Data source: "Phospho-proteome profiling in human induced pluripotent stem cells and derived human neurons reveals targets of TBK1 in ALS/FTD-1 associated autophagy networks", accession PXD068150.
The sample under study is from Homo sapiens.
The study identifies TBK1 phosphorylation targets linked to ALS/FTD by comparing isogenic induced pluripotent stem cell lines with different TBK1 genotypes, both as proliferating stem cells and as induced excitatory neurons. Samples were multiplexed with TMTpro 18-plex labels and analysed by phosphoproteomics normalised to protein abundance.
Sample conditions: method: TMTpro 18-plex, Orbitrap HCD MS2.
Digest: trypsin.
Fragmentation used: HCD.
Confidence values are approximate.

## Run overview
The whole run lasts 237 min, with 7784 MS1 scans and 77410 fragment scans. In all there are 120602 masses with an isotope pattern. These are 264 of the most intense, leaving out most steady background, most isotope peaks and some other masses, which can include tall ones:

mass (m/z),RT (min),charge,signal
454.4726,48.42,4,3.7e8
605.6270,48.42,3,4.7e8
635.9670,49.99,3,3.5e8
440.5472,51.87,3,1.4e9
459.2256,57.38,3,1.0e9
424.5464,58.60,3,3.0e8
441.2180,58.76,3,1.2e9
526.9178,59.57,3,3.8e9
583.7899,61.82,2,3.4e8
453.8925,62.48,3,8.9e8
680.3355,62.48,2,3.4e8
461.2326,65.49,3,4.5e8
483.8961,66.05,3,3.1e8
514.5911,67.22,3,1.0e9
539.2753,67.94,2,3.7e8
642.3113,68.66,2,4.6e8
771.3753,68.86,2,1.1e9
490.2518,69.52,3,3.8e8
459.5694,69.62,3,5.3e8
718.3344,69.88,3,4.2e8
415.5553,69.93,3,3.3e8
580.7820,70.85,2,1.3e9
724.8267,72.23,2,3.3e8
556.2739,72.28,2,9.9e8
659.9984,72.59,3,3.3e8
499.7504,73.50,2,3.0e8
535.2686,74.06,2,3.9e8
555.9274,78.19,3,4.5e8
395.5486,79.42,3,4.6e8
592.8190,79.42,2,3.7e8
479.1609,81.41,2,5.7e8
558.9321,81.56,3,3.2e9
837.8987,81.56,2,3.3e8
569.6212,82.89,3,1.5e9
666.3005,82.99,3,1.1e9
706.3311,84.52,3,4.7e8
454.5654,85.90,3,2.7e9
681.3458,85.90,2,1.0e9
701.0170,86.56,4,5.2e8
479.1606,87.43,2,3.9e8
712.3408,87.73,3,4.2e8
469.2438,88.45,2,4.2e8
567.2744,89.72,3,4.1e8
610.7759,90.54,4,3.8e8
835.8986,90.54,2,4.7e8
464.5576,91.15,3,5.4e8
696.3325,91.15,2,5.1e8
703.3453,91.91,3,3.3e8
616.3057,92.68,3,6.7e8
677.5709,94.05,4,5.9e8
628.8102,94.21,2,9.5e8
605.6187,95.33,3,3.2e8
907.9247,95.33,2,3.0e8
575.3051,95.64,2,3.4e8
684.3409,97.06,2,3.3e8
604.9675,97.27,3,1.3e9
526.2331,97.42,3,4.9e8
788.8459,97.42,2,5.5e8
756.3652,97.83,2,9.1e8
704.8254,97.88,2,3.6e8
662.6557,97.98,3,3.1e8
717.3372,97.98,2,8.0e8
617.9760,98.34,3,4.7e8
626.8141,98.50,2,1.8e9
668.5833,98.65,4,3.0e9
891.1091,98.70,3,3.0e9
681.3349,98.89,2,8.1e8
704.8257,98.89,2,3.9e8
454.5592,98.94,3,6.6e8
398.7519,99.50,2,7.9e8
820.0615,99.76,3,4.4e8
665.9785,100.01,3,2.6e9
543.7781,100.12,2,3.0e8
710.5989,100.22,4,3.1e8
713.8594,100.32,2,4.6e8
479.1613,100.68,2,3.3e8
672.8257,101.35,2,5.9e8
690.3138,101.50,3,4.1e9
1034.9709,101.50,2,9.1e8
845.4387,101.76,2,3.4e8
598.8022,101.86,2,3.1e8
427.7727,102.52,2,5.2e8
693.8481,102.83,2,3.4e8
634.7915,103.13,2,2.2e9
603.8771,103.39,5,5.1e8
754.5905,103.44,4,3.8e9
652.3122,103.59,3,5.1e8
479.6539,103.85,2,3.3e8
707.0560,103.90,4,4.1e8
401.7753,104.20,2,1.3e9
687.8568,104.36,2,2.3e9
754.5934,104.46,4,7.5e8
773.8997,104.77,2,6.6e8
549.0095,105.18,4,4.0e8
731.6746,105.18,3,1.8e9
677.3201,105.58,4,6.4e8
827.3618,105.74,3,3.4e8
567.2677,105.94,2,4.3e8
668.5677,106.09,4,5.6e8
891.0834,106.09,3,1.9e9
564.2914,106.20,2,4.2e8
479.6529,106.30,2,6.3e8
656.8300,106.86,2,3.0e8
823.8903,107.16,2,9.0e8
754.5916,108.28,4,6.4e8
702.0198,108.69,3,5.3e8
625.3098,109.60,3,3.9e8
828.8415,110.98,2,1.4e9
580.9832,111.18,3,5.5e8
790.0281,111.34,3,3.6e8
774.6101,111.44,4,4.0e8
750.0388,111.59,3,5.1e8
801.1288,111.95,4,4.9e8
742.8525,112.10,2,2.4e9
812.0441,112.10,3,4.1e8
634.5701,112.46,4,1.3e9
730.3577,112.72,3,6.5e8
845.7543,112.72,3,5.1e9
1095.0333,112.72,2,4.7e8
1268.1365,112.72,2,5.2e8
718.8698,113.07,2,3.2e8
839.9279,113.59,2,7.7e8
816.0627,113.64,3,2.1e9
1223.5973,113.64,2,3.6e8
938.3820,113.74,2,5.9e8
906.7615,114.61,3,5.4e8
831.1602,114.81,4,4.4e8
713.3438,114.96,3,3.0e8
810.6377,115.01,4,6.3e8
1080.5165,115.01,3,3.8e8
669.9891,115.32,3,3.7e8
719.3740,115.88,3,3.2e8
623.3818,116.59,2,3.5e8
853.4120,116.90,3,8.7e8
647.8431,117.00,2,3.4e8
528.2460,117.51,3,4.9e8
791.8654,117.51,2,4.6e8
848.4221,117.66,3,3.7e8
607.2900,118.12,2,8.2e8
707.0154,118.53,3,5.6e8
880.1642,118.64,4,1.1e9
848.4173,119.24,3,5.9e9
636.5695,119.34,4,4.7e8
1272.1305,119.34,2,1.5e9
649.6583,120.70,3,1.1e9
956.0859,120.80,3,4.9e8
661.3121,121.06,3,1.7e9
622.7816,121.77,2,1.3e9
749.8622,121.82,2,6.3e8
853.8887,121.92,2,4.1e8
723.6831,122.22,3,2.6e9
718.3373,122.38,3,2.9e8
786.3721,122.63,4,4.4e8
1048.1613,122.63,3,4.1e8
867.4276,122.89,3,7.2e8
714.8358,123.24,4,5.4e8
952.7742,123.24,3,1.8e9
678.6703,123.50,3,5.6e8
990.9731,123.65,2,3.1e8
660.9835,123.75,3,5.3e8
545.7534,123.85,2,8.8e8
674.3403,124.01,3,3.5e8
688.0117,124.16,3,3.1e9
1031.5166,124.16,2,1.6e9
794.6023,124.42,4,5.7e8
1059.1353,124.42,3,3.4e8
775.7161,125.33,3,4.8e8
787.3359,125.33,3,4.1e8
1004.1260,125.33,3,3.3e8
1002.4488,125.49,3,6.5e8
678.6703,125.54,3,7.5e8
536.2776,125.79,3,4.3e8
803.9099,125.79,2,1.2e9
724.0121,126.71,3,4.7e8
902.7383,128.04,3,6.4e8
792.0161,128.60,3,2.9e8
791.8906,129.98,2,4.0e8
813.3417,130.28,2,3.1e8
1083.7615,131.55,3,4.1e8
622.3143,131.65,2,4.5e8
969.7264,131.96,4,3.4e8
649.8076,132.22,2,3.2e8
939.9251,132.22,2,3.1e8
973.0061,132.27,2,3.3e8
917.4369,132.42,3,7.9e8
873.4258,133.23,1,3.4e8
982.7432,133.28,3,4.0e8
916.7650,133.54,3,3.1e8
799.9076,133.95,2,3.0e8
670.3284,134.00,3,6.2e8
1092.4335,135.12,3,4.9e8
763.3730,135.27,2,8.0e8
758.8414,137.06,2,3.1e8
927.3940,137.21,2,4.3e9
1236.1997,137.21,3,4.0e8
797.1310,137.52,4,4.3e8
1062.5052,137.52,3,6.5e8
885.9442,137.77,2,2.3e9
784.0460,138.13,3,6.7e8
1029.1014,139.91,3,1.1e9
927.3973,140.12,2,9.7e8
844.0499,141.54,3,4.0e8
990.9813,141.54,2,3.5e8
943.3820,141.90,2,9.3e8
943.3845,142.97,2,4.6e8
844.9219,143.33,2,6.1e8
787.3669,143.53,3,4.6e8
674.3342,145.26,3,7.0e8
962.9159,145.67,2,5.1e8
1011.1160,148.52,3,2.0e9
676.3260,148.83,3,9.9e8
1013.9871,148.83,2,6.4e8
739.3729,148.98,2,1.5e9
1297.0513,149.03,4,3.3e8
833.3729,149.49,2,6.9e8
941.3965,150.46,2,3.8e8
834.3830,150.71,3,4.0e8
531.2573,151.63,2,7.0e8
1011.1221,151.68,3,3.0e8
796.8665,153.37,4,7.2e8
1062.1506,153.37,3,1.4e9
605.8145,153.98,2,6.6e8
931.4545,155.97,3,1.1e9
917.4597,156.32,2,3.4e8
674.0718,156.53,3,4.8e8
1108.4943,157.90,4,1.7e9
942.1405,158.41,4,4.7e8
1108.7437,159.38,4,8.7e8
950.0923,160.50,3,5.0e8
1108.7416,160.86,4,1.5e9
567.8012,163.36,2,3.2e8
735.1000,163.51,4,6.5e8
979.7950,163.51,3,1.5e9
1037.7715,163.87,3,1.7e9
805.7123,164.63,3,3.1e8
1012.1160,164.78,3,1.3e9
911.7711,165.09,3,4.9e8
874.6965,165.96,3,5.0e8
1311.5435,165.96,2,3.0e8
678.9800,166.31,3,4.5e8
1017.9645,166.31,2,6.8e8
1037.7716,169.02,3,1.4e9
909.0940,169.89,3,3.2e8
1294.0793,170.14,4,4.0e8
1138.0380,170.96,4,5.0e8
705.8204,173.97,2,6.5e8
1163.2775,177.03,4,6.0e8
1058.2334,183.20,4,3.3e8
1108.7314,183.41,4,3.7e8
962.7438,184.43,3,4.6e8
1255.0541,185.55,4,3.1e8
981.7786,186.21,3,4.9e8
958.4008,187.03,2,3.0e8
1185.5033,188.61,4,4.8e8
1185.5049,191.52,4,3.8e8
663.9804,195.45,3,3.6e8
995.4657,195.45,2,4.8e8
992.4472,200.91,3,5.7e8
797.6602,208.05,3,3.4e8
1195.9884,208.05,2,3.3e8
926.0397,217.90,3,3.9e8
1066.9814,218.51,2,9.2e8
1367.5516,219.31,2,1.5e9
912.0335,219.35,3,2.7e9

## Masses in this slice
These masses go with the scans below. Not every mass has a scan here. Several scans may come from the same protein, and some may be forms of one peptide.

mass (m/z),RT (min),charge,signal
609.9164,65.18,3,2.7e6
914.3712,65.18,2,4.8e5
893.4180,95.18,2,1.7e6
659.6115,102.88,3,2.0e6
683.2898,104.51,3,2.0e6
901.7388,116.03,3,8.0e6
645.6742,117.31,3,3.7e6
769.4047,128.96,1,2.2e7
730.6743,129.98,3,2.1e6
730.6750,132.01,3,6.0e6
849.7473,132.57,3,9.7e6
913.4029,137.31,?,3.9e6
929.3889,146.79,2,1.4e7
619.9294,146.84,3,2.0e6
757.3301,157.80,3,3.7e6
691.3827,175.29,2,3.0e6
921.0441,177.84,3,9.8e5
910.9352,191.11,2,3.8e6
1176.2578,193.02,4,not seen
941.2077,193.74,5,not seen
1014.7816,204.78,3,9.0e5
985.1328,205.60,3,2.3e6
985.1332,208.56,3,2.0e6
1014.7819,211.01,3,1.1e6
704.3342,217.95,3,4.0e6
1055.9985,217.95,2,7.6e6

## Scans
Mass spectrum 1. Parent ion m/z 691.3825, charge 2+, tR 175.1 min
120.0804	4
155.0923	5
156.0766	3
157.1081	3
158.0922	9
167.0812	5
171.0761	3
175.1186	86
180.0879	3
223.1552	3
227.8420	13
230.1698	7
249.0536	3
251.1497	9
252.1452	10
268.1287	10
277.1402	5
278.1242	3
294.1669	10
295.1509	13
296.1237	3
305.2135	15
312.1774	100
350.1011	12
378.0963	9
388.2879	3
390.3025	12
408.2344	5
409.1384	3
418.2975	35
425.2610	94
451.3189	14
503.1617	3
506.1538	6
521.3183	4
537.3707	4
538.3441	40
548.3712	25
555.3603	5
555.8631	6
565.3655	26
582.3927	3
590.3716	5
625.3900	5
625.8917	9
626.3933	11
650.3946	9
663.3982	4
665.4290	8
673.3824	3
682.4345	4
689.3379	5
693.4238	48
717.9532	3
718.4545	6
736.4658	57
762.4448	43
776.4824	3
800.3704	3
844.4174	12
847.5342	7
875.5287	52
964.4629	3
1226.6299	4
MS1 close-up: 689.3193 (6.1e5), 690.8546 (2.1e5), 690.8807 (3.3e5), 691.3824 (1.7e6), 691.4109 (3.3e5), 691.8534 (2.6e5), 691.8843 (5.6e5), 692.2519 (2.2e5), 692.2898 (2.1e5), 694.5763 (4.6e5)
Peptide: [TMTpro]-LFQC[Trioxidation]LLHR, probability 90%
Marked peaks: 175.1186 = y1, 312.1774 = y2, 425.2610 = y3, 538.3441 = y4, 689.3379 = y5, 964.4629 = y7, 418.2975 = b1, 565.3655 = b2, 693.4238 = b3, 844.4174 = b4, 157.1081 = y1-18, 158.0922 = y1-17, 294.1669 = y2-18, 295.1509 = y2-17, 408.2344 = y3-17, 521.3183 = y4-17, 800.3704 = y6-17, 390.3025 = a1, 537.3707 = a2, 665.4290 = a3, 223.1552 = internal LH-28, 251.1497 = internal LH, 120.0804 = immonium F, 305.2135 = tag ion

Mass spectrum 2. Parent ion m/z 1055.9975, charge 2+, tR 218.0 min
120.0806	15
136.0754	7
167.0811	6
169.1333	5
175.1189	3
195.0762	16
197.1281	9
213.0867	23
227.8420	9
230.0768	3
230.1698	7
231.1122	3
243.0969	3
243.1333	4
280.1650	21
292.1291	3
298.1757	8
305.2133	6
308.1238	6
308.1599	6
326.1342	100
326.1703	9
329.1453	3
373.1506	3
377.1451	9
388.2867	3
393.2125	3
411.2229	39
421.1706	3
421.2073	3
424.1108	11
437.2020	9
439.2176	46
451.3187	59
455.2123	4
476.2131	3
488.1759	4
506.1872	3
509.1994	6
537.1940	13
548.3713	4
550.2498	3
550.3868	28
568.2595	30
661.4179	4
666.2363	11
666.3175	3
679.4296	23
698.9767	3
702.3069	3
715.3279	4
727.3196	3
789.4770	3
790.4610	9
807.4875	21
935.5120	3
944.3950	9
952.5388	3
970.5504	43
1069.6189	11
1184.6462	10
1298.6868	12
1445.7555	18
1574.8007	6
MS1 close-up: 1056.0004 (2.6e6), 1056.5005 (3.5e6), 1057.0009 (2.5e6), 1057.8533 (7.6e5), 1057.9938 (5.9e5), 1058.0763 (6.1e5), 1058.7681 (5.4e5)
Peptide: [Acetyl]-AET[Phospho]LEFNDVYQEVK[TMTpro], probability 99%
Marked peaks: 451.3187 = y1, 550.3868 = y2, 679.4296 = y3, 807.4875 = y4, 970.5504 = y5, 1069.6189 = y6, 1184.6462 = y7, 1298.6868 = y8, 1445.7555 = y9, 1574.8007 = y10, 243.0969 = b2, 424.1108 = b3, 537.1940 = b4, 666.2363 = b5, 661.4179 = y3-18, 789.4770 = y4-18, 790.4610 = y4-17, 952.5388 = y5-18, 326.1342 = b3-98, 439.2176 = b4-98, 568.2595 = b5-98, 715.3279 = b6-98, 944.3950 = b8-98, 509.1994 = a4, 230.0768 = internal ND, 243.1333 = internal LE, 292.1291 = internal YQ, 329.1453 = internal NDV, 377.1451 = internal FND, 421.1706 = internal YQE, 476.2131 = internal FNDV, 506.1872 = internal EFND, 120.0806 = immonium F, 136.0754 = immonium Y, 305.2133 = tag ion

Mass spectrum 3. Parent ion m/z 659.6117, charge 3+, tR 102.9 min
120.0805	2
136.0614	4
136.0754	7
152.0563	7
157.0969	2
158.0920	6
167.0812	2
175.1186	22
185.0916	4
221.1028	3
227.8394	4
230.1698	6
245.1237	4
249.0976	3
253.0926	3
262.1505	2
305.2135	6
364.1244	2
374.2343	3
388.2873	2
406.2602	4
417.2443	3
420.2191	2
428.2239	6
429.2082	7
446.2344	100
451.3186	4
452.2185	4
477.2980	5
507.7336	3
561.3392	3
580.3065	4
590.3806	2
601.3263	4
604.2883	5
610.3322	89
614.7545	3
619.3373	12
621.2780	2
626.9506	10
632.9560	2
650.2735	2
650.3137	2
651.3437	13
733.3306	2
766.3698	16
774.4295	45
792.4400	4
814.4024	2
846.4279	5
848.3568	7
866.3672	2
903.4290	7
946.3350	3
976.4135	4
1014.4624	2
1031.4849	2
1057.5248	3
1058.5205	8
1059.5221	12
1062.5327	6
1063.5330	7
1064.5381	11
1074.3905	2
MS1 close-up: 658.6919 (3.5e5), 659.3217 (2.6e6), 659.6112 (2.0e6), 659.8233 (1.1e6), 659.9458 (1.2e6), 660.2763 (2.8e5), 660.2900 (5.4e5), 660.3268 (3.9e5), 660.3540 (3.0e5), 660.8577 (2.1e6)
Peptide: [TMTpro]-DS[Phospho]DEDQHDAYLER, probability 99%
Marked peaks: 175.1186 = y1, 417.2443 = y3, 580.3065 = y4, 651.3437 = y5, 766.3698 = y6, 903.4290 = y7, 452.2185 = y7^2+, 1031.4849 = y8, 946.3350 = b5, 1074.3905 = b6, 158.0920 = y1-17, 1014.4624 = y8-17, 507.7336 = y8-17^2+, 604.2883 = b3-98, 733.3306 = b4-98, 848.3568 = b5-98, 976.4135 = b6-98, 614.7545 = b8-98^2+, 650.2735 = b9-98^2+, 626.9506 = p-98^3+, 136.0754 = immonium Y, 305.2135 = tag ion

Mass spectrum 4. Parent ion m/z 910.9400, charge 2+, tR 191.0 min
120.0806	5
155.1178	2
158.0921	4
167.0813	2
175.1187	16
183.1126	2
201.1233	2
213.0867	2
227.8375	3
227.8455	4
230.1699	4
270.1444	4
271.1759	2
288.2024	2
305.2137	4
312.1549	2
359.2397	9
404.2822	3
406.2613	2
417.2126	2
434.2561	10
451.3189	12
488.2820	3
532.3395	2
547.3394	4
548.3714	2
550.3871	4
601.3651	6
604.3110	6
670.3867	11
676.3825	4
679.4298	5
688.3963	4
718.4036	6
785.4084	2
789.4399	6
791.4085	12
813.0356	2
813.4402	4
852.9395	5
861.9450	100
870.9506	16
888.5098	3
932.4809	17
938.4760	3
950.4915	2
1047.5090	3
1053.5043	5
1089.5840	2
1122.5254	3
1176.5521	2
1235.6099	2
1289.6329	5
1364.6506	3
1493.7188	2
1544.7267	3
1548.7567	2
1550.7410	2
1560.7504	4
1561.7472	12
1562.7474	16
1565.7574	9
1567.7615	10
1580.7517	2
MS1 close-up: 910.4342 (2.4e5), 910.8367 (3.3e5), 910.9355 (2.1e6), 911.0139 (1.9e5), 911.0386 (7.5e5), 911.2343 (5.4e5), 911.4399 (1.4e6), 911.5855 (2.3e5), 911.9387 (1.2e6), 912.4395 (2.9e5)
Peptide: [TMTpro]-EIEDFDS[Phospho]LEALR, probability 90%
Marked peaks: 175.1187 = y1, 288.2024 = y2, 359.2397 = y3, 488.2820 = y4, 601.3651 = y5, 434.2561 = b1, 547.3394 = b2, 676.3825 = b3, 791.4085 = b4, 938.4760 = b5, 1053.5043 = b6, 158.0921 = y1-17, 271.1759 = y2-17, 670.3867 = y6-98, 785.4084 = y7-98, 932.4809 = y8-98, 1047.5090 = y9-98, 1176.5521 = y10-98, 1289.6329 = y11-98, 1122.5254 = b7-98, 1235.6099 = b8-98, 1364.6506 = b9-98, 406.2613 = a1, 861.9450 = p-98^2+, 120.0806 = immonium F, 305.2137 = tag ion

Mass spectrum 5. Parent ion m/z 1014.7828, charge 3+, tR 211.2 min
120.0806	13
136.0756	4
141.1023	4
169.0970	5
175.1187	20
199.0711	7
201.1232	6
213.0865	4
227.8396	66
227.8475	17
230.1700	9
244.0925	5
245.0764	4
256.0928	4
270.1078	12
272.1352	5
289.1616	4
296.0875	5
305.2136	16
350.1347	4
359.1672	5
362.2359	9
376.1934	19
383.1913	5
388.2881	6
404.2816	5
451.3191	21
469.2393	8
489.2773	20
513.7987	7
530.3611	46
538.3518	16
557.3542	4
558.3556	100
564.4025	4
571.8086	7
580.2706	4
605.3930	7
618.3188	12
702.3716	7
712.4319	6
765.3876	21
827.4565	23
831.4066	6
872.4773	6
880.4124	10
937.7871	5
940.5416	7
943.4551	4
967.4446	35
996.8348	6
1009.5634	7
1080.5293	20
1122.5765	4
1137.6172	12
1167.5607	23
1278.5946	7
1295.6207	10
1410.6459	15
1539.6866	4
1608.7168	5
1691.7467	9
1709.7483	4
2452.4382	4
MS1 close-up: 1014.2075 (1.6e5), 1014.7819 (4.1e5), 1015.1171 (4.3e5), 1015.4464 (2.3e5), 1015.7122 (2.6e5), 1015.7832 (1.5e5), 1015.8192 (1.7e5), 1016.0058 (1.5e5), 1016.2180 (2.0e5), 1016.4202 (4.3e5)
Peptide: [TMTpro]-GPVPGDLS[Phospho]QTS[Phospho]EDQSLSDFEISNR, probability 85%; or [TMTpro]-GPVPGDLS[Phospho]QT[Phospho]SEDQSLSDFEISNR, probability 10%
Marked peaks, taking the likeliest candidate: 175.1187 = y1, 289.1616 = y2, 376.1934 = y3, 489.2773 = y4, 618.3188 = y5, 765.3876 = y6, 880.4124 = y7, 967.4446 = y8, 1080.5293 = y9, 1167.5607 = y10, 1295.6207 = y11, 1410.6459 = y12, 1539.6866 = y13, 362.2359 = b1, 558.3556 = b3, 712.4319 = b5, 827.4565 = b6, 940.5416 = b7, 272.1352 = y2-17, 359.1672 = y3-17, 1278.5946 = y11-17, 1608.7168 = y14-98, 1709.7483 = y15-98, 1009.5634 = b8-98, 1137.6172 = b9-98, 530.3611 = a3, 201.1232 = internal SL, 244.0925 = internal DQ, 245.0764 = internal ED, 270.1078 = internal PGD, 350.1347 = internal SDF, 383.1913 = internal PGDL, 120.0806 = immonium F, 305.2136 = tag ion

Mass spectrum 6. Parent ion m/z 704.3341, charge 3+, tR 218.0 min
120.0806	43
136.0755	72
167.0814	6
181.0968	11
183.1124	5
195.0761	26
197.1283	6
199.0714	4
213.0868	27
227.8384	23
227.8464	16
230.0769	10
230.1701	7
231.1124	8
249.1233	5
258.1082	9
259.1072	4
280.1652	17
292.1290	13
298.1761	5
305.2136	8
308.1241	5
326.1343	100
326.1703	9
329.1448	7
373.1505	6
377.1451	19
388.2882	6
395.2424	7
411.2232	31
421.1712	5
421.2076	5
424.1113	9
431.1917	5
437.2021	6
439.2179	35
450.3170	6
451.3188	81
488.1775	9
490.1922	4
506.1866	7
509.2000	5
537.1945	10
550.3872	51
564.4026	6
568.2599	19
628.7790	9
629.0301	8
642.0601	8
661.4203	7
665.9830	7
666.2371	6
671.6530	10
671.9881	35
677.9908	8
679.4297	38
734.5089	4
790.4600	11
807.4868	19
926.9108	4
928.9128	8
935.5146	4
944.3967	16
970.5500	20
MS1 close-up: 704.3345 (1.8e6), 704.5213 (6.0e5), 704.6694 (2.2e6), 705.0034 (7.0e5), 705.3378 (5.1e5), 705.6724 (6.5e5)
The same neutral mass as scan 2, in a different charge state and at about the same time. The peaks in common include that scan's b3, b4, b5, y1, y2, y3, y4 and y5.
Peptide: [Acetyl]-AET[Phospho]LEFNDVYQEVK[TMTpro], probability 99%
Marked peaks: 451.3188 = y1, 550.3872 = y2, 679.4297 = y3, 807.4868 = y4, 970.5500 = y5, 424.1113 = b3, 537.1945 = b4, 666.2371 = b5, 661.4203 = y3-18, 790.4600 = y4-17, 395.2424 = y4-18^2+, 326.1343 = b3-98, 439.2179 = b4-98, 568.2599 = b5-98, 944.3967 = b8-98, 509.2000 = a4, 230.0769 = internal ND, 258.1082 = internal QE, 292.1290 = internal YQ, 329.1448 = internal NDV, 377.1451 = internal FND, 421.1712 = internal YQE, 506.1866 = internal EFND, 120.0806 = immonium F, 136.0755 = immonium Y, 305.2136 = tag ion

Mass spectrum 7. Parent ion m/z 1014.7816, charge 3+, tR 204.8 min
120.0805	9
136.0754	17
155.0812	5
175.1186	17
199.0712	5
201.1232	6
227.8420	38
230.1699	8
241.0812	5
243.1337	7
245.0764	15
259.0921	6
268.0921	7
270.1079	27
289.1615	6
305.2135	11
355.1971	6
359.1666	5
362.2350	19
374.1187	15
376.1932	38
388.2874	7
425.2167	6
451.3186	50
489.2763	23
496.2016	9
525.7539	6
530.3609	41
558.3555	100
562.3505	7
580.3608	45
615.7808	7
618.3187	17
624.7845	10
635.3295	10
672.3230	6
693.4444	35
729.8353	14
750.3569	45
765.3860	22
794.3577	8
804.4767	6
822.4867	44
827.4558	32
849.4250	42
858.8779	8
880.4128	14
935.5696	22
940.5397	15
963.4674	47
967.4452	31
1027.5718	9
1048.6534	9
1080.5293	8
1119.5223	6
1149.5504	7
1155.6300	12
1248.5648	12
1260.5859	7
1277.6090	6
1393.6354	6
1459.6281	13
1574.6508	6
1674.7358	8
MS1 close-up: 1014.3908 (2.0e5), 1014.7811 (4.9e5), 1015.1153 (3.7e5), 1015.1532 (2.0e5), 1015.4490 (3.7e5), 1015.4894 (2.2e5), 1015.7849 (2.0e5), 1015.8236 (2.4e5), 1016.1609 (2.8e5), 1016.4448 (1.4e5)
The same precursor as scan 5, but 6 min earlier. A modification may sit on another residue here, which would move the fragments between the two sites. Shared peaks include that scan's y2, y3, y4, y5, y6, y7, y8 and y9.
Peptide: [TMTpro]-GPVPGDLSQTS[Phospho]EDQS[Phospho]LSDFEISNR, probability 70%; or [TMTpro]-GPVPGDLSQT[Phospho]SEDQS[Phospho]LSDFEISNR, probability 30%
Marked peaks, taking the likeliest candidate: 175.1186 = y1, 289.1615 = y2, 376.1932 = y3, 489.2763 = y4, 618.3187 = y5, 765.3860 = y6, 880.4128 = y7, 967.4452 = y8, 1080.5293 = y9, 362.2350 = b1, 558.3555 = b3, 827.4558 = b6, 940.5397 = b7, 1027.5718 = b8, 1155.6300 = b9, 359.1666 = y3-17, 1149.5504 = y10-98, 1277.6090 = y11-98, 530.3609 = a3, 270.1079 = internal PGD, 120.0805 = immonium F, 305.2135 = tag ion

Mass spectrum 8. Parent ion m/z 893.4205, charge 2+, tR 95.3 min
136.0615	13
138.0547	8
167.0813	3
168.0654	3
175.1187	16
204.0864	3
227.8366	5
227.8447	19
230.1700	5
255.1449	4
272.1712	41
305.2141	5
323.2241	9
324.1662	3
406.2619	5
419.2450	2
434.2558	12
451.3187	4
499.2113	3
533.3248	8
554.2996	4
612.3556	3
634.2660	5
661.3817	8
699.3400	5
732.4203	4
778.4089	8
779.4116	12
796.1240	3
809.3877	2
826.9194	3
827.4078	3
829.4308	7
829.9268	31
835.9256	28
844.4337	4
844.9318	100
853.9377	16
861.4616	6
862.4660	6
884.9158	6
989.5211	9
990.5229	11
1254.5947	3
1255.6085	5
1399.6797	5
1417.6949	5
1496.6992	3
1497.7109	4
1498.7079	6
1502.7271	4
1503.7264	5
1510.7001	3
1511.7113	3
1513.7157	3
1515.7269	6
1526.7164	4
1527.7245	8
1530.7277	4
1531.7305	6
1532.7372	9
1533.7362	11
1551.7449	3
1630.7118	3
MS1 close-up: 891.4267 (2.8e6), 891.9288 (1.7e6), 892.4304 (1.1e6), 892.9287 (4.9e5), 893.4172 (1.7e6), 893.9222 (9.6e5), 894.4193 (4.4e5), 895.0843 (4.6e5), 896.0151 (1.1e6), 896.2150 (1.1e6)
Peptide: [TMTpro]-EVQAEQPSSSS[Phospho]PR, probability 80%; or [TMTpro]-EVQAEQPS[Phospho]SSSPR, probability 5%; or [TMTpro]-EVQAEQPSS[Phospho]SSPR, probability 5%
Marked peaks, taking the likeliest candidate: 175.1187 = y1, 272.1712 = y2, 434.2558 = b1, 533.3248 = b2, 661.3817 = b3, 732.4203 = b4, 861.4616 = b5, 989.5211 = b6, 255.1449 = y2-17, 699.3400 = y7-98, 1254.5947 = y12-98, 406.2619 = a1, 844.4337 = p-98^2+, 305.2141 = tag ion, 862.4660 = b5 isotope, 990.5229 = b6 isotope

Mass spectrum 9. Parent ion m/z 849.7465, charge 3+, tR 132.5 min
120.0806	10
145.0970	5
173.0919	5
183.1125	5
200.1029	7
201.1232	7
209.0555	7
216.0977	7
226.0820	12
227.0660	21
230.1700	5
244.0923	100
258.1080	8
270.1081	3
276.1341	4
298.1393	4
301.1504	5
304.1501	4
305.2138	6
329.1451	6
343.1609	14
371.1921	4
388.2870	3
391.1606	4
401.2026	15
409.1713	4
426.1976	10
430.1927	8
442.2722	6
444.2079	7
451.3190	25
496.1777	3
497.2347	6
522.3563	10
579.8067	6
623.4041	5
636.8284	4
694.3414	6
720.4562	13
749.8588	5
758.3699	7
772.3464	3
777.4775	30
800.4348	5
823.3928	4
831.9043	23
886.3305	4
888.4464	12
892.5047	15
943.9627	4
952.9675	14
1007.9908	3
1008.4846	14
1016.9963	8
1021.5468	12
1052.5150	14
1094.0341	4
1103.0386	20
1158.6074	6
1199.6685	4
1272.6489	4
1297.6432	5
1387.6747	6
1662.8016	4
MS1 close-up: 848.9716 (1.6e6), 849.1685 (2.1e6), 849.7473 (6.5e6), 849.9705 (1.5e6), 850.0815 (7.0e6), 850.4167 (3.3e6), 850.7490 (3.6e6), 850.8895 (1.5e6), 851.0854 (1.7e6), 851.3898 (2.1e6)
Peptide: DQVTAQEIFQDNHEDGPTAK[TMTpro], probability 99%
Marked peaks: 451.3190 = y1, 522.3563 = y2, 623.4041 = y3, 720.4562 = y4, 777.4775 = y5, 892.5047 = y6, 1021.5468 = y7, 1158.6074 = y8, 579.8067 = y8^2+, 1272.6489 = y9, 636.8284 = y9^2+, 1387.6747 = y10, 694.3414 = y10^2+, 758.3699 = y11^2+, 1662.8016 = y12, 831.9043 = y12^2+, 888.4464 = y13^2+, 952.9675 = y14^2+, 1016.9963 = y15^2+, 1052.5150 = y16^2+, 1103.0386 = y17^2+, 244.0923 = b2, 343.1609 = b3, 444.2079 = b4, 772.3464 = b7, 749.8588 = y11-17^2+, 823.3928 = y12-17^2+, 943.9627 = y14-18^2+, 1007.9908 = y15-18^2+, 1008.4846 = y15-17^2+, 1094.0341 = y17-18^2+, 226.0820 = b2-18, 227.0660 = b2-17, 426.1976 = b4-18, 497.2347 = b5-18, 216.0977 = a2, 145.0970 = internal TA-28, 173.0919 = internal TA, 183.1125 = internal VT-18, 200.1029 = internal AQ, 201.1232 = internal VT, 258.1080 = internal QE, 270.1081 = internal DGP, 276.1341 = internal FQ, 301.1504 = internal TAQ, 329.1451 = internal AQE, 371.1921 = internal QEI, 391.1606 = internal FQD, 430.1927 = internal TAQE, 496.1777 = internal DNHE, 120.0806 = immonium F, 305.2138 = tag ion

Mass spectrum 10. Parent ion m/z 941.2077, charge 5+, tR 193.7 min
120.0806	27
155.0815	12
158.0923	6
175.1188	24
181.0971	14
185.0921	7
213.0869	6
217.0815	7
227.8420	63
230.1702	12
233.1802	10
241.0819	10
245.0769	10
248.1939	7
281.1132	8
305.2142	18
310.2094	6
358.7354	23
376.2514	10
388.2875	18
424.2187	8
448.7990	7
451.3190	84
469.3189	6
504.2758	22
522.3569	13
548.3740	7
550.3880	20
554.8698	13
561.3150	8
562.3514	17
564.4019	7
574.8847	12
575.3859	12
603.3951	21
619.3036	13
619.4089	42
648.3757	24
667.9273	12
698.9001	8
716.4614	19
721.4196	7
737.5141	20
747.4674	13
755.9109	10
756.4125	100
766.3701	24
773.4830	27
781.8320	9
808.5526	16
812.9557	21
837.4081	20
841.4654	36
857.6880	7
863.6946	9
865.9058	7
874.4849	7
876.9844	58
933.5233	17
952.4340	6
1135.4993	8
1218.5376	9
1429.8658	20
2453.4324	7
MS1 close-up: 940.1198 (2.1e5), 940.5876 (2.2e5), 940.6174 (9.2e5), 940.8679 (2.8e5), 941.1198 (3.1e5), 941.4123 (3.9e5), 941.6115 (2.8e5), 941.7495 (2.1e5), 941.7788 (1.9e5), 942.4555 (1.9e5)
Peptide: [TMTpro]-K[TMTpro]LSGEGDTDLGALSNDGS[Phospho]DDGPSVM[Oxidation]DETS[Phospho]NDAFDSLER isolated at M+1, probability 25%; or [TMTpro]-K[TMTpro]LSGEGDTDLGALSNDGSDDGPS[Phospho]VM[Oxidation]DETS[Phospho]NDAFDSLER isolated at M+1, probability 20%; or [TMTpro]-K[TMTpro]LSGEGDTDLGALSN[Deamidated]DGS[Phospho]DDGPSVM[Oxidation]DETS[Phospho]NDAFDSLER, probability 15%; or [TMTpro]-K[TMTpro]LSGEGDTDLGALSNDGSDDGPSVM[Oxidation]DET[Phospho]S[Phospho]NDAFDSLER isolated at M+1, probability 15%
Marked peaks, taking the likeliest candidate: 175.1188 = y1, 504.2758 = y4, 619.3036 = y5, 766.3701 = y6, 837.4081 = y7, 952.4340 = y8, 737.5141 = b1, 469.3189 = b3^2+, 562.3514 = b5^2+, 648.3757 = b7^2+, 698.9001 = b8^2+, 756.4125 = b9^2+, 812.9557 = b10^2+, 841.4654 = b11^2+, 876.9844 = b12^2+, 933.5233 = b13^2+, 158.0923 = y1-17, 1135.4993 = y10-98, 155.0815 = internal GP, 185.0921 = internal PS, 217.0815 = internal DT, 245.0769 = internal DE, 120.0806 = immonium F, 305.2142 = tag ion

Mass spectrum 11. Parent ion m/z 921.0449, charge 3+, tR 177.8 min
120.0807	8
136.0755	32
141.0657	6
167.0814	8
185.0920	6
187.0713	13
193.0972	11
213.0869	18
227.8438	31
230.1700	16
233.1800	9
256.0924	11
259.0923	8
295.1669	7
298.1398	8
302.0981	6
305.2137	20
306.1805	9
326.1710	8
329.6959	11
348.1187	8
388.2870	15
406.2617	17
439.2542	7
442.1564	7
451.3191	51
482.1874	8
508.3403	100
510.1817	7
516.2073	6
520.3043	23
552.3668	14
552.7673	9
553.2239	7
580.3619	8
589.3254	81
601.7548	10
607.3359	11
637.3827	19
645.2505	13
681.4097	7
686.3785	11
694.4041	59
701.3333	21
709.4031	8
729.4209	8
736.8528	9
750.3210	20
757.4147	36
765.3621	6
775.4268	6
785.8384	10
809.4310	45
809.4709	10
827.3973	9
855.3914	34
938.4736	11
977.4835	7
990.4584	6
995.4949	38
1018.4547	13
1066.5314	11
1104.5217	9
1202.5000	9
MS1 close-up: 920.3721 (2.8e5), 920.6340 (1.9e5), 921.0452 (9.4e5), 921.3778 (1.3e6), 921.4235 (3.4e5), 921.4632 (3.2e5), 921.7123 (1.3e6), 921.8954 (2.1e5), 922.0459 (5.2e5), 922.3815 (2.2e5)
Peptide: [TMTpro]-TNS[Phospho]PAYS[Phospho]DIS[Phospho]DAGEDGEGK[TMTpro], probability 90%
Marked peaks: 451.3191 = y1, 508.3403 = y2, 637.3827 = y3, 694.4041 = y4, 809.4310 = y5, 938.4736 = y6, 995.4949 = y7, 1066.5314 = y8, 406.2617 = b1, 520.3043 = b2, 855.3914 = b5, 1018.4547 = b6, 977.4835 = y7-18, 589.3254 = b3-98, 686.3785 = b4-98, 757.4147 = b5-98, 1202.5000 = b8-98, 827.3973 = a5, 990.4584 = a6, 187.0713 = internal DA, 302.0981 = internal GED, 136.0755 = immonium Y, 305.2137 = tag ion

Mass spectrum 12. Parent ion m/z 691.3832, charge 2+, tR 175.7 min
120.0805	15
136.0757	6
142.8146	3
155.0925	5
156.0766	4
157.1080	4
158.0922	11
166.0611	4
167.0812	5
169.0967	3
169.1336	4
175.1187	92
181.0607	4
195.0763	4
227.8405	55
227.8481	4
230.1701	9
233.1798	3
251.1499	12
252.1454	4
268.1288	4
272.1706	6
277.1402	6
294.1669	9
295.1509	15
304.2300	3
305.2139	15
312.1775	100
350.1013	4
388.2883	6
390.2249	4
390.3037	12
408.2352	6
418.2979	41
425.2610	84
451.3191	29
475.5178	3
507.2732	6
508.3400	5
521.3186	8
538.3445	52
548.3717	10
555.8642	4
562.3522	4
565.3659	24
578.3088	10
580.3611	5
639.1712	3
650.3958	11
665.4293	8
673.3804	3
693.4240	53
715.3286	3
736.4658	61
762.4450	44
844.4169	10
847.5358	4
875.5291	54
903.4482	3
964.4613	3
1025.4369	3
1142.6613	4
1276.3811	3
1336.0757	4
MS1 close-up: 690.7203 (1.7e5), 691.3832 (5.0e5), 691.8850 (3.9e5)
Same precursor as scan 1. Recurring here: scan 1's b2, b3, b4, y1, y2, y3, y4 and y7.
Peptide: [TMTpro]-LFQC[Trioxidation]LLHR, probability 90%
Marked peaks: 175.1187 = y1, 312.1775 = y2, 425.2610 = y3, 538.3445 = y4, 964.4613 = y7, 418.2979 = b1, 565.3659 = b2, 693.4240 = b3, 844.4169 = b4, 157.1080 = y1-18, 158.0922 = y1-17, 294.1669 = y2-18, 295.1509 = y2-17, 408.2352 = y3-17, 521.3186 = y4-17, 390.3037 = a1, 665.4293 = a3, 251.1499 = internal LH, 120.0805 = immonium F, 305.2139 = tag ion

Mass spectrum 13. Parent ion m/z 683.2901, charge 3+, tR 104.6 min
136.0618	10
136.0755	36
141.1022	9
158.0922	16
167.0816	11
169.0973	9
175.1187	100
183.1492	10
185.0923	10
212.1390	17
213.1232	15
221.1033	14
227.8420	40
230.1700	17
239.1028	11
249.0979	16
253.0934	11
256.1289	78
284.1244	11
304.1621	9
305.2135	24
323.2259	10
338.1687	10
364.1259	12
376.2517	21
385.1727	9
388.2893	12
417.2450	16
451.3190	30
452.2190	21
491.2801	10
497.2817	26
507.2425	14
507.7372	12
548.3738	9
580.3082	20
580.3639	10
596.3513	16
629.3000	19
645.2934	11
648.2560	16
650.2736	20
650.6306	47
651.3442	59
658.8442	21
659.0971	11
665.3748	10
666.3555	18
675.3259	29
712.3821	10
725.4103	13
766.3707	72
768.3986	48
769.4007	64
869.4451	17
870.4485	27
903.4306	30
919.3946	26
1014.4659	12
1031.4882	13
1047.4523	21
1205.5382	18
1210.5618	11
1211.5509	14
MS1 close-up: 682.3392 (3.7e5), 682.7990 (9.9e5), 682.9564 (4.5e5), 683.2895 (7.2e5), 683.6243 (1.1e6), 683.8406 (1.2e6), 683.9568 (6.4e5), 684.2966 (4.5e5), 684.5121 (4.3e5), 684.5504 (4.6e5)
Relative to scan 3, this peptide measures about 71.04 Da heavier. The peaks in common include that scan's y1, y3, y4, y5, y6, y7, y7^2+ and y8.
Peptide: [TMTpro]-ADS[Phospho]DEDQHDAYLER, probability 99%
Marked peaks: 175.1187 = y1, 304.1621 = y2, 417.2450 = y3, 580.3082 = y4, 651.3442 = y5, 766.3707 = y6, 903.4306 = y7, 452.2190 = y7^2+, 1031.4882 = y8, 376.2517 = b1, 491.2801 = b2, 158.0922 = y1-17, 1014.4659 = y8-17, 507.2425 = y8-18^2+, 507.7372 = y8-17^2+, 675.3259 = b4-98, 919.3946 = b6-98, 1047.4523 = b7-98, 650.2736 = b9-98^2+, 650.6306 = p-98^3+, 253.0934 = internal HD, 136.0755 = immonium Y, 305.2135 = tag ion

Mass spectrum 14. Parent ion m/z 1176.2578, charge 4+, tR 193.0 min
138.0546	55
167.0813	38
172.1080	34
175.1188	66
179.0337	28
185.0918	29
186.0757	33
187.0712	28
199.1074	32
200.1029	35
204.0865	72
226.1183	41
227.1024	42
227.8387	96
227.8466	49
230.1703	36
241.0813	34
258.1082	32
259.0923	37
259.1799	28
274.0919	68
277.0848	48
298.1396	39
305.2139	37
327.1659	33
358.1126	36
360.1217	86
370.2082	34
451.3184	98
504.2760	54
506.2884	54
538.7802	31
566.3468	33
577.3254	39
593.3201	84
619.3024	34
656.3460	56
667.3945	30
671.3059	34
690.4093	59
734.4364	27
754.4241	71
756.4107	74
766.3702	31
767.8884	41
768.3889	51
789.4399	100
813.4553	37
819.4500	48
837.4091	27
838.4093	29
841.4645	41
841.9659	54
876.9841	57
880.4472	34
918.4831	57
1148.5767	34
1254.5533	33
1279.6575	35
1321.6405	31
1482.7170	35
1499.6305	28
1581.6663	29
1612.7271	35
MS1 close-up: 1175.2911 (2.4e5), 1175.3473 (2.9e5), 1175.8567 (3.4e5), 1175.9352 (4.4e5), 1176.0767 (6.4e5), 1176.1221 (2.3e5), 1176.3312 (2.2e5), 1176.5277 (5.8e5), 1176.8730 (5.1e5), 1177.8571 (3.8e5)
Peptide: [TMTpro]-K[TMTpro]LSGEGDTDLGALSNDGS[Phospho]DDGPS[Phospho]VM[Oxidation]DETSNDAFDSLER isolated at M+1, probability 20%; or [TMTpro]-K[TMTpro]LSGEGDTDLGALS[Phospho]NDGS[Phospho]DDGPSVM[Oxidation]DETSNDAFDSLER isolated at M+1, probability 15%; or [TMTpro]-K[TMTpro]LSGEGDTDLGALS[Phospho]NDGSDDGPS[Phospho]VM[Oxidation]DETSNDAFDSLER isolated at M+1, probability 10%; or [TMTpro]-K[TMTpro]LSGEGDTDLGALS[Phospho]N[Deamidated]DGS[Phospho]DDGPSVM[Oxidation]DETSNDAFDSLER, probability 10%
Marked peaks, taking the likeliest candidate: 175.1188 = y1, 504.2760 = y4, 619.3024 = y5, 766.3702 = y6, 837.4091 = y7, 1254.5533 = y11, 756.4107 = b9^2+, 841.4645 = b11^2+, 876.9841 = b12^2+, 1581.6663 = y14-64, 305.2139 = tag ion, 838.4093 = y7 isotope, 841.9659 = b11^2+ isotope

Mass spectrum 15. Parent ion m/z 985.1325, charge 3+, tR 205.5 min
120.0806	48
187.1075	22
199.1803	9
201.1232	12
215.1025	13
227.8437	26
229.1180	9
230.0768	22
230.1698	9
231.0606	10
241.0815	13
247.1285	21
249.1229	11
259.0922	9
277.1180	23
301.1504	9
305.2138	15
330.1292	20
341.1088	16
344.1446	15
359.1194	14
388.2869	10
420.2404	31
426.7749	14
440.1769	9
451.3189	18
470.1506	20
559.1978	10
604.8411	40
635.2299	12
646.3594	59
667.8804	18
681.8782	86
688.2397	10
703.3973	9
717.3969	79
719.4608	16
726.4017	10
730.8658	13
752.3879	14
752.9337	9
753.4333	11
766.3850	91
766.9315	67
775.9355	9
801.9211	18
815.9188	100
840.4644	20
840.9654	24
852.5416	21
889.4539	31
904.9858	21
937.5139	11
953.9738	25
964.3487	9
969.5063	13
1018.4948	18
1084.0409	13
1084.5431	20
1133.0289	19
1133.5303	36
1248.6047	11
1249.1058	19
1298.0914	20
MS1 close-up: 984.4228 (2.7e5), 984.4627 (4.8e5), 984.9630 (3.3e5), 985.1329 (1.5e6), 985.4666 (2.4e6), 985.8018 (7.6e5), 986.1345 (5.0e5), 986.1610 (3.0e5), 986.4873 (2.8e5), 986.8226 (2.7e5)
Peptide: [TMTpro]-DK[TMTpro]PSGDT[Phospho]AAVFEEGGDVDDLLD, probability 95%
Marked peaks: 247.1285 = y2, 420.2404 = b1, 852.5416 = b2, 426.7749 = b2^2+, 604.8411 = b6^2+, 730.8658 = b8^2+, 766.3850 = b9^2+, 815.9188 = b10^2+, 889.4539 = b11^2+, 953.9738 = b12^2+, 1018.4948 = b13^2+, 1133.0289 = b16^2+, 229.1180 = y2-18, 646.3594 = b7-98^2+, 681.8782 = b8-98^2+, 717.3969 = b9-98^2+, 766.9315 = b10-98^2+, 840.4644 = b11-98^2+, 904.9858 = b12-98^2+, 969.5063 = b13-98^2+, 1084.0409 = b16-98^2+, 1248.6047 = b19-98^2+, 187.1075 = internal DV-28, 215.1025 = internal DV, 230.0768 = internal GGD, 231.0606 = internal DD, 241.0815 = internal EE-18, 249.1229 = internal FE-28, 259.0922 = internal EE, 277.1180 = internal FE, 330.1292 = internal DVD, 344.1446 = internal DDL, 359.1194 = internal EGGD, 120.0806 = immonium F, 305.2138 = tag ion, 840.9654 = b11-98^2+ isotope, 1084.5431 = b16-98^2+ isotope, 1133.5303 = b16^2+ isotope, 1249.1058 = b19-98^2+ isotope

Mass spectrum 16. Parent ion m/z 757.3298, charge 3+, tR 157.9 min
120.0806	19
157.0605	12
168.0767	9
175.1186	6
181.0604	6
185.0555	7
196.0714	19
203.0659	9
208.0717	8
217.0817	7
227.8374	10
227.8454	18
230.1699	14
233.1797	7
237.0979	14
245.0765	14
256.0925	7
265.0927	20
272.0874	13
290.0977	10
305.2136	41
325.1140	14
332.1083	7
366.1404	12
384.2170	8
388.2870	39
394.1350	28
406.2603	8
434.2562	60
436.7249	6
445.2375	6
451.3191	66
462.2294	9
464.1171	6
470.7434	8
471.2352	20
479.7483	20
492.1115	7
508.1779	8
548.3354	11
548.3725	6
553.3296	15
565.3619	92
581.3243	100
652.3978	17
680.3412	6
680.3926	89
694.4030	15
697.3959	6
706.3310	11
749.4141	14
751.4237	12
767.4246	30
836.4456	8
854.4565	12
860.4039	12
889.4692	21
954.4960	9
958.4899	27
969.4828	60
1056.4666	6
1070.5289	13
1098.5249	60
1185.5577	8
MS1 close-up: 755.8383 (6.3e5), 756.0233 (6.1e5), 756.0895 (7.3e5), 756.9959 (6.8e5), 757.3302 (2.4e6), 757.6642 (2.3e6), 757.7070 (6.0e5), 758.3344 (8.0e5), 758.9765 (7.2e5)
Peptide: [TMTpro]-EFVSSDESS[Phospho]S[Phospho]GENK[TMTpro], probability 90%
Marked peaks: 451.3191 = y1, 565.3619 = y2, 694.4030 = y3, 751.4237 = y4, 434.2562 = b1, 581.3243 = b2, 680.3926 = b3, 767.4246 = b4, 854.4565 = b5, 969.4828 = b6, 1098.5249 = b7, 1185.5577 = b8, 548.3354 = y2-17, 749.4141 = b4-18, 836.4456 = b5-18, 406.2603 = a1, 553.3296 = a2, 652.3978 = a3, 1070.5289 = a7, 185.0555 = internal SD-18, 203.0659 = internal SD, 217.0817 = internal ES, 245.0765 = internal DE, 272.0874 = internal SSD-18, 290.0977 = internal SSD, 332.1083 = internal SDE, 120.0806 = immonium F, 305.2136 = tag ion

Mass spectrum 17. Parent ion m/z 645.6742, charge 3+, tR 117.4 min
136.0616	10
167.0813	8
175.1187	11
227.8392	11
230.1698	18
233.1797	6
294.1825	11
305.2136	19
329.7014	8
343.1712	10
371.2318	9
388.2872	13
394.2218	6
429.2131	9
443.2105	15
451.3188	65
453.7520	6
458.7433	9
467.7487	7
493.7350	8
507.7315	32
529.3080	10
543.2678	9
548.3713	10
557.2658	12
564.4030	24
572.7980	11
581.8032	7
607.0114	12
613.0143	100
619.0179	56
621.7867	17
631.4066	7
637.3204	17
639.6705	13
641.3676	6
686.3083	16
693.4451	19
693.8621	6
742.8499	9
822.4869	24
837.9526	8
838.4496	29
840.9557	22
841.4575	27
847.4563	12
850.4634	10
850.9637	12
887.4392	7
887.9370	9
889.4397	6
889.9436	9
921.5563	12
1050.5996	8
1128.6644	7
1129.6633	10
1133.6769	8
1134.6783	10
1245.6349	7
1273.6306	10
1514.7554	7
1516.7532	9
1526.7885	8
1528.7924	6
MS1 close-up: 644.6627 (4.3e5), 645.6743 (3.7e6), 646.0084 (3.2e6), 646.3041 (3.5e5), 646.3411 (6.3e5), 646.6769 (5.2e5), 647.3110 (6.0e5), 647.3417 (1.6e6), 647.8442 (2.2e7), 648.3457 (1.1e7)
Peptide: [TMTpro]-GRS[Phospho]AEEVEEIK[TMTpro], probability 99%
Marked peaks: 451.3188 = y1, 564.4030 = y2, 693.4451 = y3, 822.4869 = y4, 921.5563 = y5, 1050.5996 = y6, 343.1712 = b3^2+, 443.2105 = b5^2+, 507.7315 = b6^2+, 557.2658 = b7^2+, 621.7867 = b8^2+, 686.3083 = b9^2+, 742.8499 = b10^2+, 294.1825 = b3-98^2+, 329.7014 = b4-98^2+, 394.2218 = b5-98^2+, 458.7433 = b6-98^2+, 572.7980 = b8-98^2+, 1273.6306 = b9-98, 637.3204 = b9-98^2+, 693.8621 = b10-98^2+, 613.0143 = p-98^3+, 639.6705 = p-18^3+, 305.2136 = tag ion

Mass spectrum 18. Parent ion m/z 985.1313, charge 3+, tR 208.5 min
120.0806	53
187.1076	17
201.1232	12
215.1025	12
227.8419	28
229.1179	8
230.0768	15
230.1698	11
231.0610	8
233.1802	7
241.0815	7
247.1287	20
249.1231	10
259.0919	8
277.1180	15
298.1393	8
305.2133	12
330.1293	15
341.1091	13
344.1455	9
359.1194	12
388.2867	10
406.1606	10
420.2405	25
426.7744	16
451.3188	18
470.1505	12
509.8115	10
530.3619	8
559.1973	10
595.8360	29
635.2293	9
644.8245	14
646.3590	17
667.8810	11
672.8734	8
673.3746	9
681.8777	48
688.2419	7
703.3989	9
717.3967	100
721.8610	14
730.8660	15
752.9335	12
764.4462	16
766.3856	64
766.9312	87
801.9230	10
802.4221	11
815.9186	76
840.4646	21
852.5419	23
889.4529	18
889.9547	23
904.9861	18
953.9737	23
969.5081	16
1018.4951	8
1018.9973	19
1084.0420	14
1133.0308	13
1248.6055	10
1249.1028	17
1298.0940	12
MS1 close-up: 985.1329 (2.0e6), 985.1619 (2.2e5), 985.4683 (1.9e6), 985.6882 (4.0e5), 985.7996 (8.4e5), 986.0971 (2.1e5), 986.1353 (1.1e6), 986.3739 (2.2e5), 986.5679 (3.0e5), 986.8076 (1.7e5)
Same precursor as scan 15, but 3 min later. A modification may sit on another residue here, which would move the fragments between the two sites. Shared peaks include scan 15's b8^2+, b9^2+, b10^2+, b11^2+, b12^2+, b13^2+, b16^2+ and y2.
Peptide: [TMTpro]-DK[TMTpro]PS[Phospho]GDTAAVFEEGGDVDDLLD, probability 99%
Marked peaks: 247.1287 = y2, 420.2405 = b1, 852.5419 = b2, 426.7744 = b2^2+, 644.8245 = b6^2+, 730.8660 = b8^2+, 766.3856 = b9^2+, 815.9186 = b10^2+, 889.4529 = b11^2+, 953.9737 = b12^2+, 1018.4951 = b13^2+, 1133.0308 = b16^2+, 229.1179 = y2-18, 509.8115 = b4-98^2+, 595.8360 = b6-98^2+, 646.3590 = b7-98^2+, 681.8777 = b8-98^2+, 721.8610 = b8-18^2+, 717.3967 = b9-98^2+, 766.9312 = b10-98^2+, 840.4646 = b11-98^2+, 904.9861 = b12-98^2+, 969.5081 = b13-98^2+, 1084.0420 = b16-98^2+, 1248.6055 = b19-98^2+, 187.1076 = internal DV-28, 215.1025 = internal DV, 230.0768 = internal GGD, 231.0610 = internal DD, 241.0815 = internal EE-18, 249.1231 = internal FE-28, 259.0919 = internal EE, 277.1180 = internal FE, 330.1293 = internal DVD, 344.1455 = internal DDL, 359.1194 = internal EGGD, 406.1606 = internal FEE, 530.3619 = internal K[TMTpro]P, 120.0806 = immonium F, 305.2133 = tag ion, 889.9547 = b11^2+ isotope, 1018.9973 = b13^2+ isotope, 1249.1028 = b19-98^2+ isotope

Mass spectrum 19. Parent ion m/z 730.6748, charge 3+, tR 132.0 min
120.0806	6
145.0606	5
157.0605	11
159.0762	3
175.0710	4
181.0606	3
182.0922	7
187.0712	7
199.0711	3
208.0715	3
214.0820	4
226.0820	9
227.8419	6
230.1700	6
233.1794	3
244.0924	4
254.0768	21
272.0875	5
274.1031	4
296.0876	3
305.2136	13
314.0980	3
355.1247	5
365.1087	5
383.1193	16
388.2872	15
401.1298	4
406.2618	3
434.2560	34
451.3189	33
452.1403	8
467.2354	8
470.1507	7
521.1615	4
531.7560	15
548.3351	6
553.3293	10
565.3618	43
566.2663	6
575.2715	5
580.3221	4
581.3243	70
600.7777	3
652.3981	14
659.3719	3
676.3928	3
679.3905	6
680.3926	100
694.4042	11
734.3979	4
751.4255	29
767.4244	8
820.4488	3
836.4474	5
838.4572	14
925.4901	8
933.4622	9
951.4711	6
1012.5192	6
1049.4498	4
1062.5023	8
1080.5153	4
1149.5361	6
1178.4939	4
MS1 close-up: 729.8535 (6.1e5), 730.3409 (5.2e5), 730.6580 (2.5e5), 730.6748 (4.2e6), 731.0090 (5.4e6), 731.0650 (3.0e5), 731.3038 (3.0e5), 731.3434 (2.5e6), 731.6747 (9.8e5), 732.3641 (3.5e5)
Relative to scan 16, this peptide measures about 79.96 Da lighter. Recurring here: scan 16's b1, b2, b3, b4, y1, y2, y3 and y4.
Peptide: [TMTpro]-EFVSS[Phospho]DESSSGENK[TMTpro], probability 95%
Marked peaks: 451.3189 = y1, 565.3618 = y2, 694.4042 = y3, 751.4255 = y4, 838.4572 = y5, 925.4901 = y6, 1012.5192 = y7, 434.2560 = b1, 581.3243 = b2, 680.3926 = b3, 767.4244 = b4, 1049.4498 = b6, 1178.4939 = b7, 548.3351 = y2-17, 676.3928 = y3-18, 734.3979 = y4-17, 820.4488 = y5-18, 836.4474 = b5-98, 951.4711 = b6-98, 1080.5153 = b7-98, 406.2618 = a1, 553.3293 = a2, 652.3981 = a3, 145.0606 = internal SG, 157.0605 = internal SS-18, 159.0762 = internal GE-28, 175.0710 = internal SS, 187.0712 = internal GE, 226.0820 = internal EN-18, 244.0924 = internal EN, 274.1031 = internal SGE, 120.0806 = immonium F, 305.2136 = tag ion

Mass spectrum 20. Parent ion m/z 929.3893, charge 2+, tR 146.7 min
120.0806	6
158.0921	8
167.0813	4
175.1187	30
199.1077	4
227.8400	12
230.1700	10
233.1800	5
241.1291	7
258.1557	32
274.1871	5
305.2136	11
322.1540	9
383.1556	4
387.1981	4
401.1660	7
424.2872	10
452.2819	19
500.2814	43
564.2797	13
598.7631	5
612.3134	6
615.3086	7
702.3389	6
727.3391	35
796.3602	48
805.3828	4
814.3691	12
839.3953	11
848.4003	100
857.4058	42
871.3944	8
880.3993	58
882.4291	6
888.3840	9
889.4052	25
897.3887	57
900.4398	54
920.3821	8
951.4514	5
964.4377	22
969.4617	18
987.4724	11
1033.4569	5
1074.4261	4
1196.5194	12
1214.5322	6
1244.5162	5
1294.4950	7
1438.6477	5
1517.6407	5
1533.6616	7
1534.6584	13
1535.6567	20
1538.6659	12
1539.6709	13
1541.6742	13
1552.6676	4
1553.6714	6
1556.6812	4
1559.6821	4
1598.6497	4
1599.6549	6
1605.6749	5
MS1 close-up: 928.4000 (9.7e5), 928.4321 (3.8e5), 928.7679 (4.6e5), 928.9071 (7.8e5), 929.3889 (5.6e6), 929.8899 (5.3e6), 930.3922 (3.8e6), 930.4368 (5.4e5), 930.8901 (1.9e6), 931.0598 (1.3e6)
Peptide: [TMTpro]-FC[Carbamidomethyl]DS[Phospho]PTSDLEM[Oxidation]R, probability 98%
Marked peaks: 175.1187 = y1, 322.1540 = y2, 564.2797 = y4, 964.4377 = y8, 452.2819 = b1, 612.3134 = b2, 727.3391 = b3, 1294.4950 = b8, 158.0921 = y1-17, 258.1557 = y2-64, 387.1981 = y3-64, 500.2814 = y4-64, 615.3086 = y5-64, 702.3389 = y6-64, 900.4398 = y8-64, 1033.4569 = y9-98, 796.3602 = b4-98, 1074.4261 = b6-18, 1196.5194 = b8-98, 1438.6477 = b10-98, 424.2872 = a1, 880.3993 = p-98^2+, 897.3887 = p-64^2+, 920.3821 = p-18^2+, 401.1660 = internal PTSD, 120.0806 = immonium F, 305.2136 = tag ion

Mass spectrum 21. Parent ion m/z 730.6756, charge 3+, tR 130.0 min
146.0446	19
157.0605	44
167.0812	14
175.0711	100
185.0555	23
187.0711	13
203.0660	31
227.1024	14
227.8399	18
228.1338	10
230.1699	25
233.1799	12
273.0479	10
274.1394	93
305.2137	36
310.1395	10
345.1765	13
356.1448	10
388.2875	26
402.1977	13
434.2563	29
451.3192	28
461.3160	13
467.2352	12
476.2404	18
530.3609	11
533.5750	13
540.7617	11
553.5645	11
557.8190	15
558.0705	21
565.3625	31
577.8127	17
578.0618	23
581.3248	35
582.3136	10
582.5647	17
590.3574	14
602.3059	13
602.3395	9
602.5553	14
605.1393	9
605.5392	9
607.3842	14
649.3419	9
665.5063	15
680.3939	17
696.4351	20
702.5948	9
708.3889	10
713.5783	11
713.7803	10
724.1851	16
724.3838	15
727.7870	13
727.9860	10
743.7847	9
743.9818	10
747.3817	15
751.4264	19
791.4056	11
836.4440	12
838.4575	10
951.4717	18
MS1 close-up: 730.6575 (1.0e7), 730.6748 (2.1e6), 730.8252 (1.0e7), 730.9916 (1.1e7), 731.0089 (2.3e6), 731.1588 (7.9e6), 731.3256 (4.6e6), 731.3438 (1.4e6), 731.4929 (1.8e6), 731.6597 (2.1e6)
Same precursor as scan 19, but 2 min earlier. Recurring here: that scan's b1, b2, b3, y1, y2, y4 and y5.
Peptide: [TMTpro]-EFVSS[Phospho]DESSSGENK[TMTpro], probability 50%; or [TMTpro]-EFVS[Phospho]SDESSSGENK[TMTpro], probability 45%
Marked peaks, taking the likeliest candidate: 451.3192 = y1, 565.3625 = y2, 751.4264 = y4, 838.4575 = y5, 434.2563 = b1, 581.3248 = b2, 680.3939 = b3, 836.4440 = b5-98, 951.4717 = b6-98, 305.2137 = tag ion

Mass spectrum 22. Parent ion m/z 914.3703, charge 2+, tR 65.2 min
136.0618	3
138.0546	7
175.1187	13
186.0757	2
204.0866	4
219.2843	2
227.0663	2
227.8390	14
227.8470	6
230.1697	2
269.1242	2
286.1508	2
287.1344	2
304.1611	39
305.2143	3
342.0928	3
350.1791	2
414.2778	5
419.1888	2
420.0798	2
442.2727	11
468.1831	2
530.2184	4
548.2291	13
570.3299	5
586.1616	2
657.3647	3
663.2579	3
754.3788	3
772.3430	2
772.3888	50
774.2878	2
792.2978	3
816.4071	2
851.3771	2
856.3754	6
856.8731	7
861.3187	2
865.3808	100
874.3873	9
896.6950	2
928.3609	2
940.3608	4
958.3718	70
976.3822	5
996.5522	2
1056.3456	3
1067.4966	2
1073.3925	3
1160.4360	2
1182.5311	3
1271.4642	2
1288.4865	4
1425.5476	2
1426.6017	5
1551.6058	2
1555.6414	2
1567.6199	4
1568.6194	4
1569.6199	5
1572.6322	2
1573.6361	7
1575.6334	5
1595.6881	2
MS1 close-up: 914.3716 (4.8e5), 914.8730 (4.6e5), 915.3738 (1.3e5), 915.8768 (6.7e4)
Peptide: [TMTpro]-HQSDPS[Phospho]EDEDER, probability 99%
Marked peaks: 175.1187 = y1, 304.1611 = y2, 419.1888 = y3, 548.2291 = y4, 663.2579 = y5, 792.2978 = y6, 1056.3456 = y8, 442.2727 = b1, 570.3299 = b2, 657.3647 = b3, 772.3888 = b4, 286.1508 = y2-18, 287.1344 = y2-17, 530.2184 = y4-18, 774.2878 = y6-18, 861.3187 = y7-98, 958.3718 = y8-98, 1073.3925 = y9-98, 1160.4360 = y10-98, 1288.4865 = y11-98, 754.3788 = b4-18, 1067.4966 = b7-98, 1182.5311 = b8-98, 1426.6017 = b10-98, 1555.6414 = b11-98, 414.2778 = a1, 865.3808 = p-98^2+, 305.2143 = tag ion

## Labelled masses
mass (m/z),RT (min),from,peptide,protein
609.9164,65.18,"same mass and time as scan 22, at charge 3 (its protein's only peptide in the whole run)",[TMTpro]-HQSDPS[Phospho]EDEDER,SGK3 (rests on one peptide)
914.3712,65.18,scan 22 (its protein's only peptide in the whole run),[TMTpro]-HQSDPS[Phospho]EDEDER,SGK3 (rests on one peptide)
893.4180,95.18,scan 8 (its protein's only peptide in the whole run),[TMTpro]-EVQAEQPSSSS[Phospho]PR (site uncertain),RBMX2 (rests on one peptide)
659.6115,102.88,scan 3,[TMTpro]-DS[Phospho]DEDQHDAYLER,SSRP1
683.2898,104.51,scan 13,[TMTpro]-ADS[Phospho]DEDQHDAYLER,SSRP1
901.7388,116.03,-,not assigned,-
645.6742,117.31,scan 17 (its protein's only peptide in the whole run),[TMTpro]-GRS[Phospho]AEEVEEIK[TMTpro],PPIL4 (rests on one peptide)
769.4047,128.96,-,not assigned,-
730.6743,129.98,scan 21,[TMTpro]-EFVSS[Phospho]DESSSGENK[TMTpro] (site uncertain),SSRP1
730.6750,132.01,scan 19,[TMTpro]-EFVSS[Phospho]DESSSGENK[TMTpro],SSRP1
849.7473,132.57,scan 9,DQVTAQEIFQDNHEDGPTAK[TMTpro],XRCC5
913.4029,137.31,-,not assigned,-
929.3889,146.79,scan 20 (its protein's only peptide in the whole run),[TMTpro]-FC[Carbamidomethyl]DS[Phospho]PTSDLEM[Oxidation]R,ZNF609 (rests on one peptide)
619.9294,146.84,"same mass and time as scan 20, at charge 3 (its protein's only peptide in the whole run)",[TMTpro]-FC[Carbamidomethyl]DS[Phospho]PTSDLEM[Oxidation]R,ZNF609 (rests on one peptide)
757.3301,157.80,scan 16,[TMTpro]-EFVSSDESS[Phospho]S[Phospho]GENK[TMTpro],SSRP1
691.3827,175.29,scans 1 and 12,[TMTpro]-LFQC[Trioxidation]LLHR,XRCC5
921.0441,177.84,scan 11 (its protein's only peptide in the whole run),[TMTpro]-TNS[Phospho]PAYS[Phospho]DIS[Phospho]DAGEDGEGK[TMTpro],ZNF609 (rests on one peptide)
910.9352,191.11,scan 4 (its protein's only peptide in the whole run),[TMTpro]-EIEDFDS[Phospho]LEALR,RANGAP1 (rests on one peptide)
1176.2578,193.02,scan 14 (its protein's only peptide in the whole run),[TMTpro]-K[TMTpro]LSGEGDTDLGALSNDGS[Phospho]DDGPS[Phospho]VM[Oxidation]DETSNDAFDSLER isolated at M+1 (only a guess),"ZNF609, if the peptide is right (rests on one peptide)"
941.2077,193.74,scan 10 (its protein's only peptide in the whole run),[TMTpro]-K[TMTpro]LSGEGDTDLGALSNDGS[Phospho]DDGPSVM[Oxidation]DETS[Phospho]NDAFDSLER isolated at M+1 (only a guess),"ZNF609, if the peptide is right (rests on one peptide)"
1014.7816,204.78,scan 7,[TMTpro]-GPVPGDLSQTS[Phospho]EDQS[Phospho]LSDFEISNR (site uncertain),SNX29
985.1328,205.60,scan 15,[TMTpro]-DK[TMTpro]PSGDT[Phospho]AAVFEEGGDVDDLLD,XRCC5
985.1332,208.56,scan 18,[TMTpro]-DK[TMTpro]PS[Phospho]GDTAAVFEEGGDVDDLLD,XRCC5
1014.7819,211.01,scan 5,[TMTpro]-GPVPGDLS[Phospho]QTS[Phospho]EDQSLSDFEISNR (site uncertain),SNX29
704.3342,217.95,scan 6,[Acetyl]-AET[Phospho]LEFNDVYQEVK[TMTpro],SSRP1
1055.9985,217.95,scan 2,[Acetyl]-AET[Phospho]LEFNDVYQEVK[TMTpro],SSRP1

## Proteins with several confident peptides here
- Scans 1, 9, 12, 15 and 18: 3 peptides of X-ray repair cross-complementing protein 5 (XRCC5, P13010). These scans cover residues 490-497, 546-565 and 709-730 of its 732 residues.
- Scans 2, 3, 6, 13, 16, 19 and 21: 4 peptides of FACT complex subunit SSRP1 (SSRP1, Q08945). These scans cover residues 2-15, 442-455 and 664-677 of its 709 residues.
- Scans 11 and 20: 2 peptides of Zinc finger protein 609 (ZNF609, O15014). These scans cover residues 355-366 and 840-858 of its 1411 residues. Scans 10 and 14 may belong here too.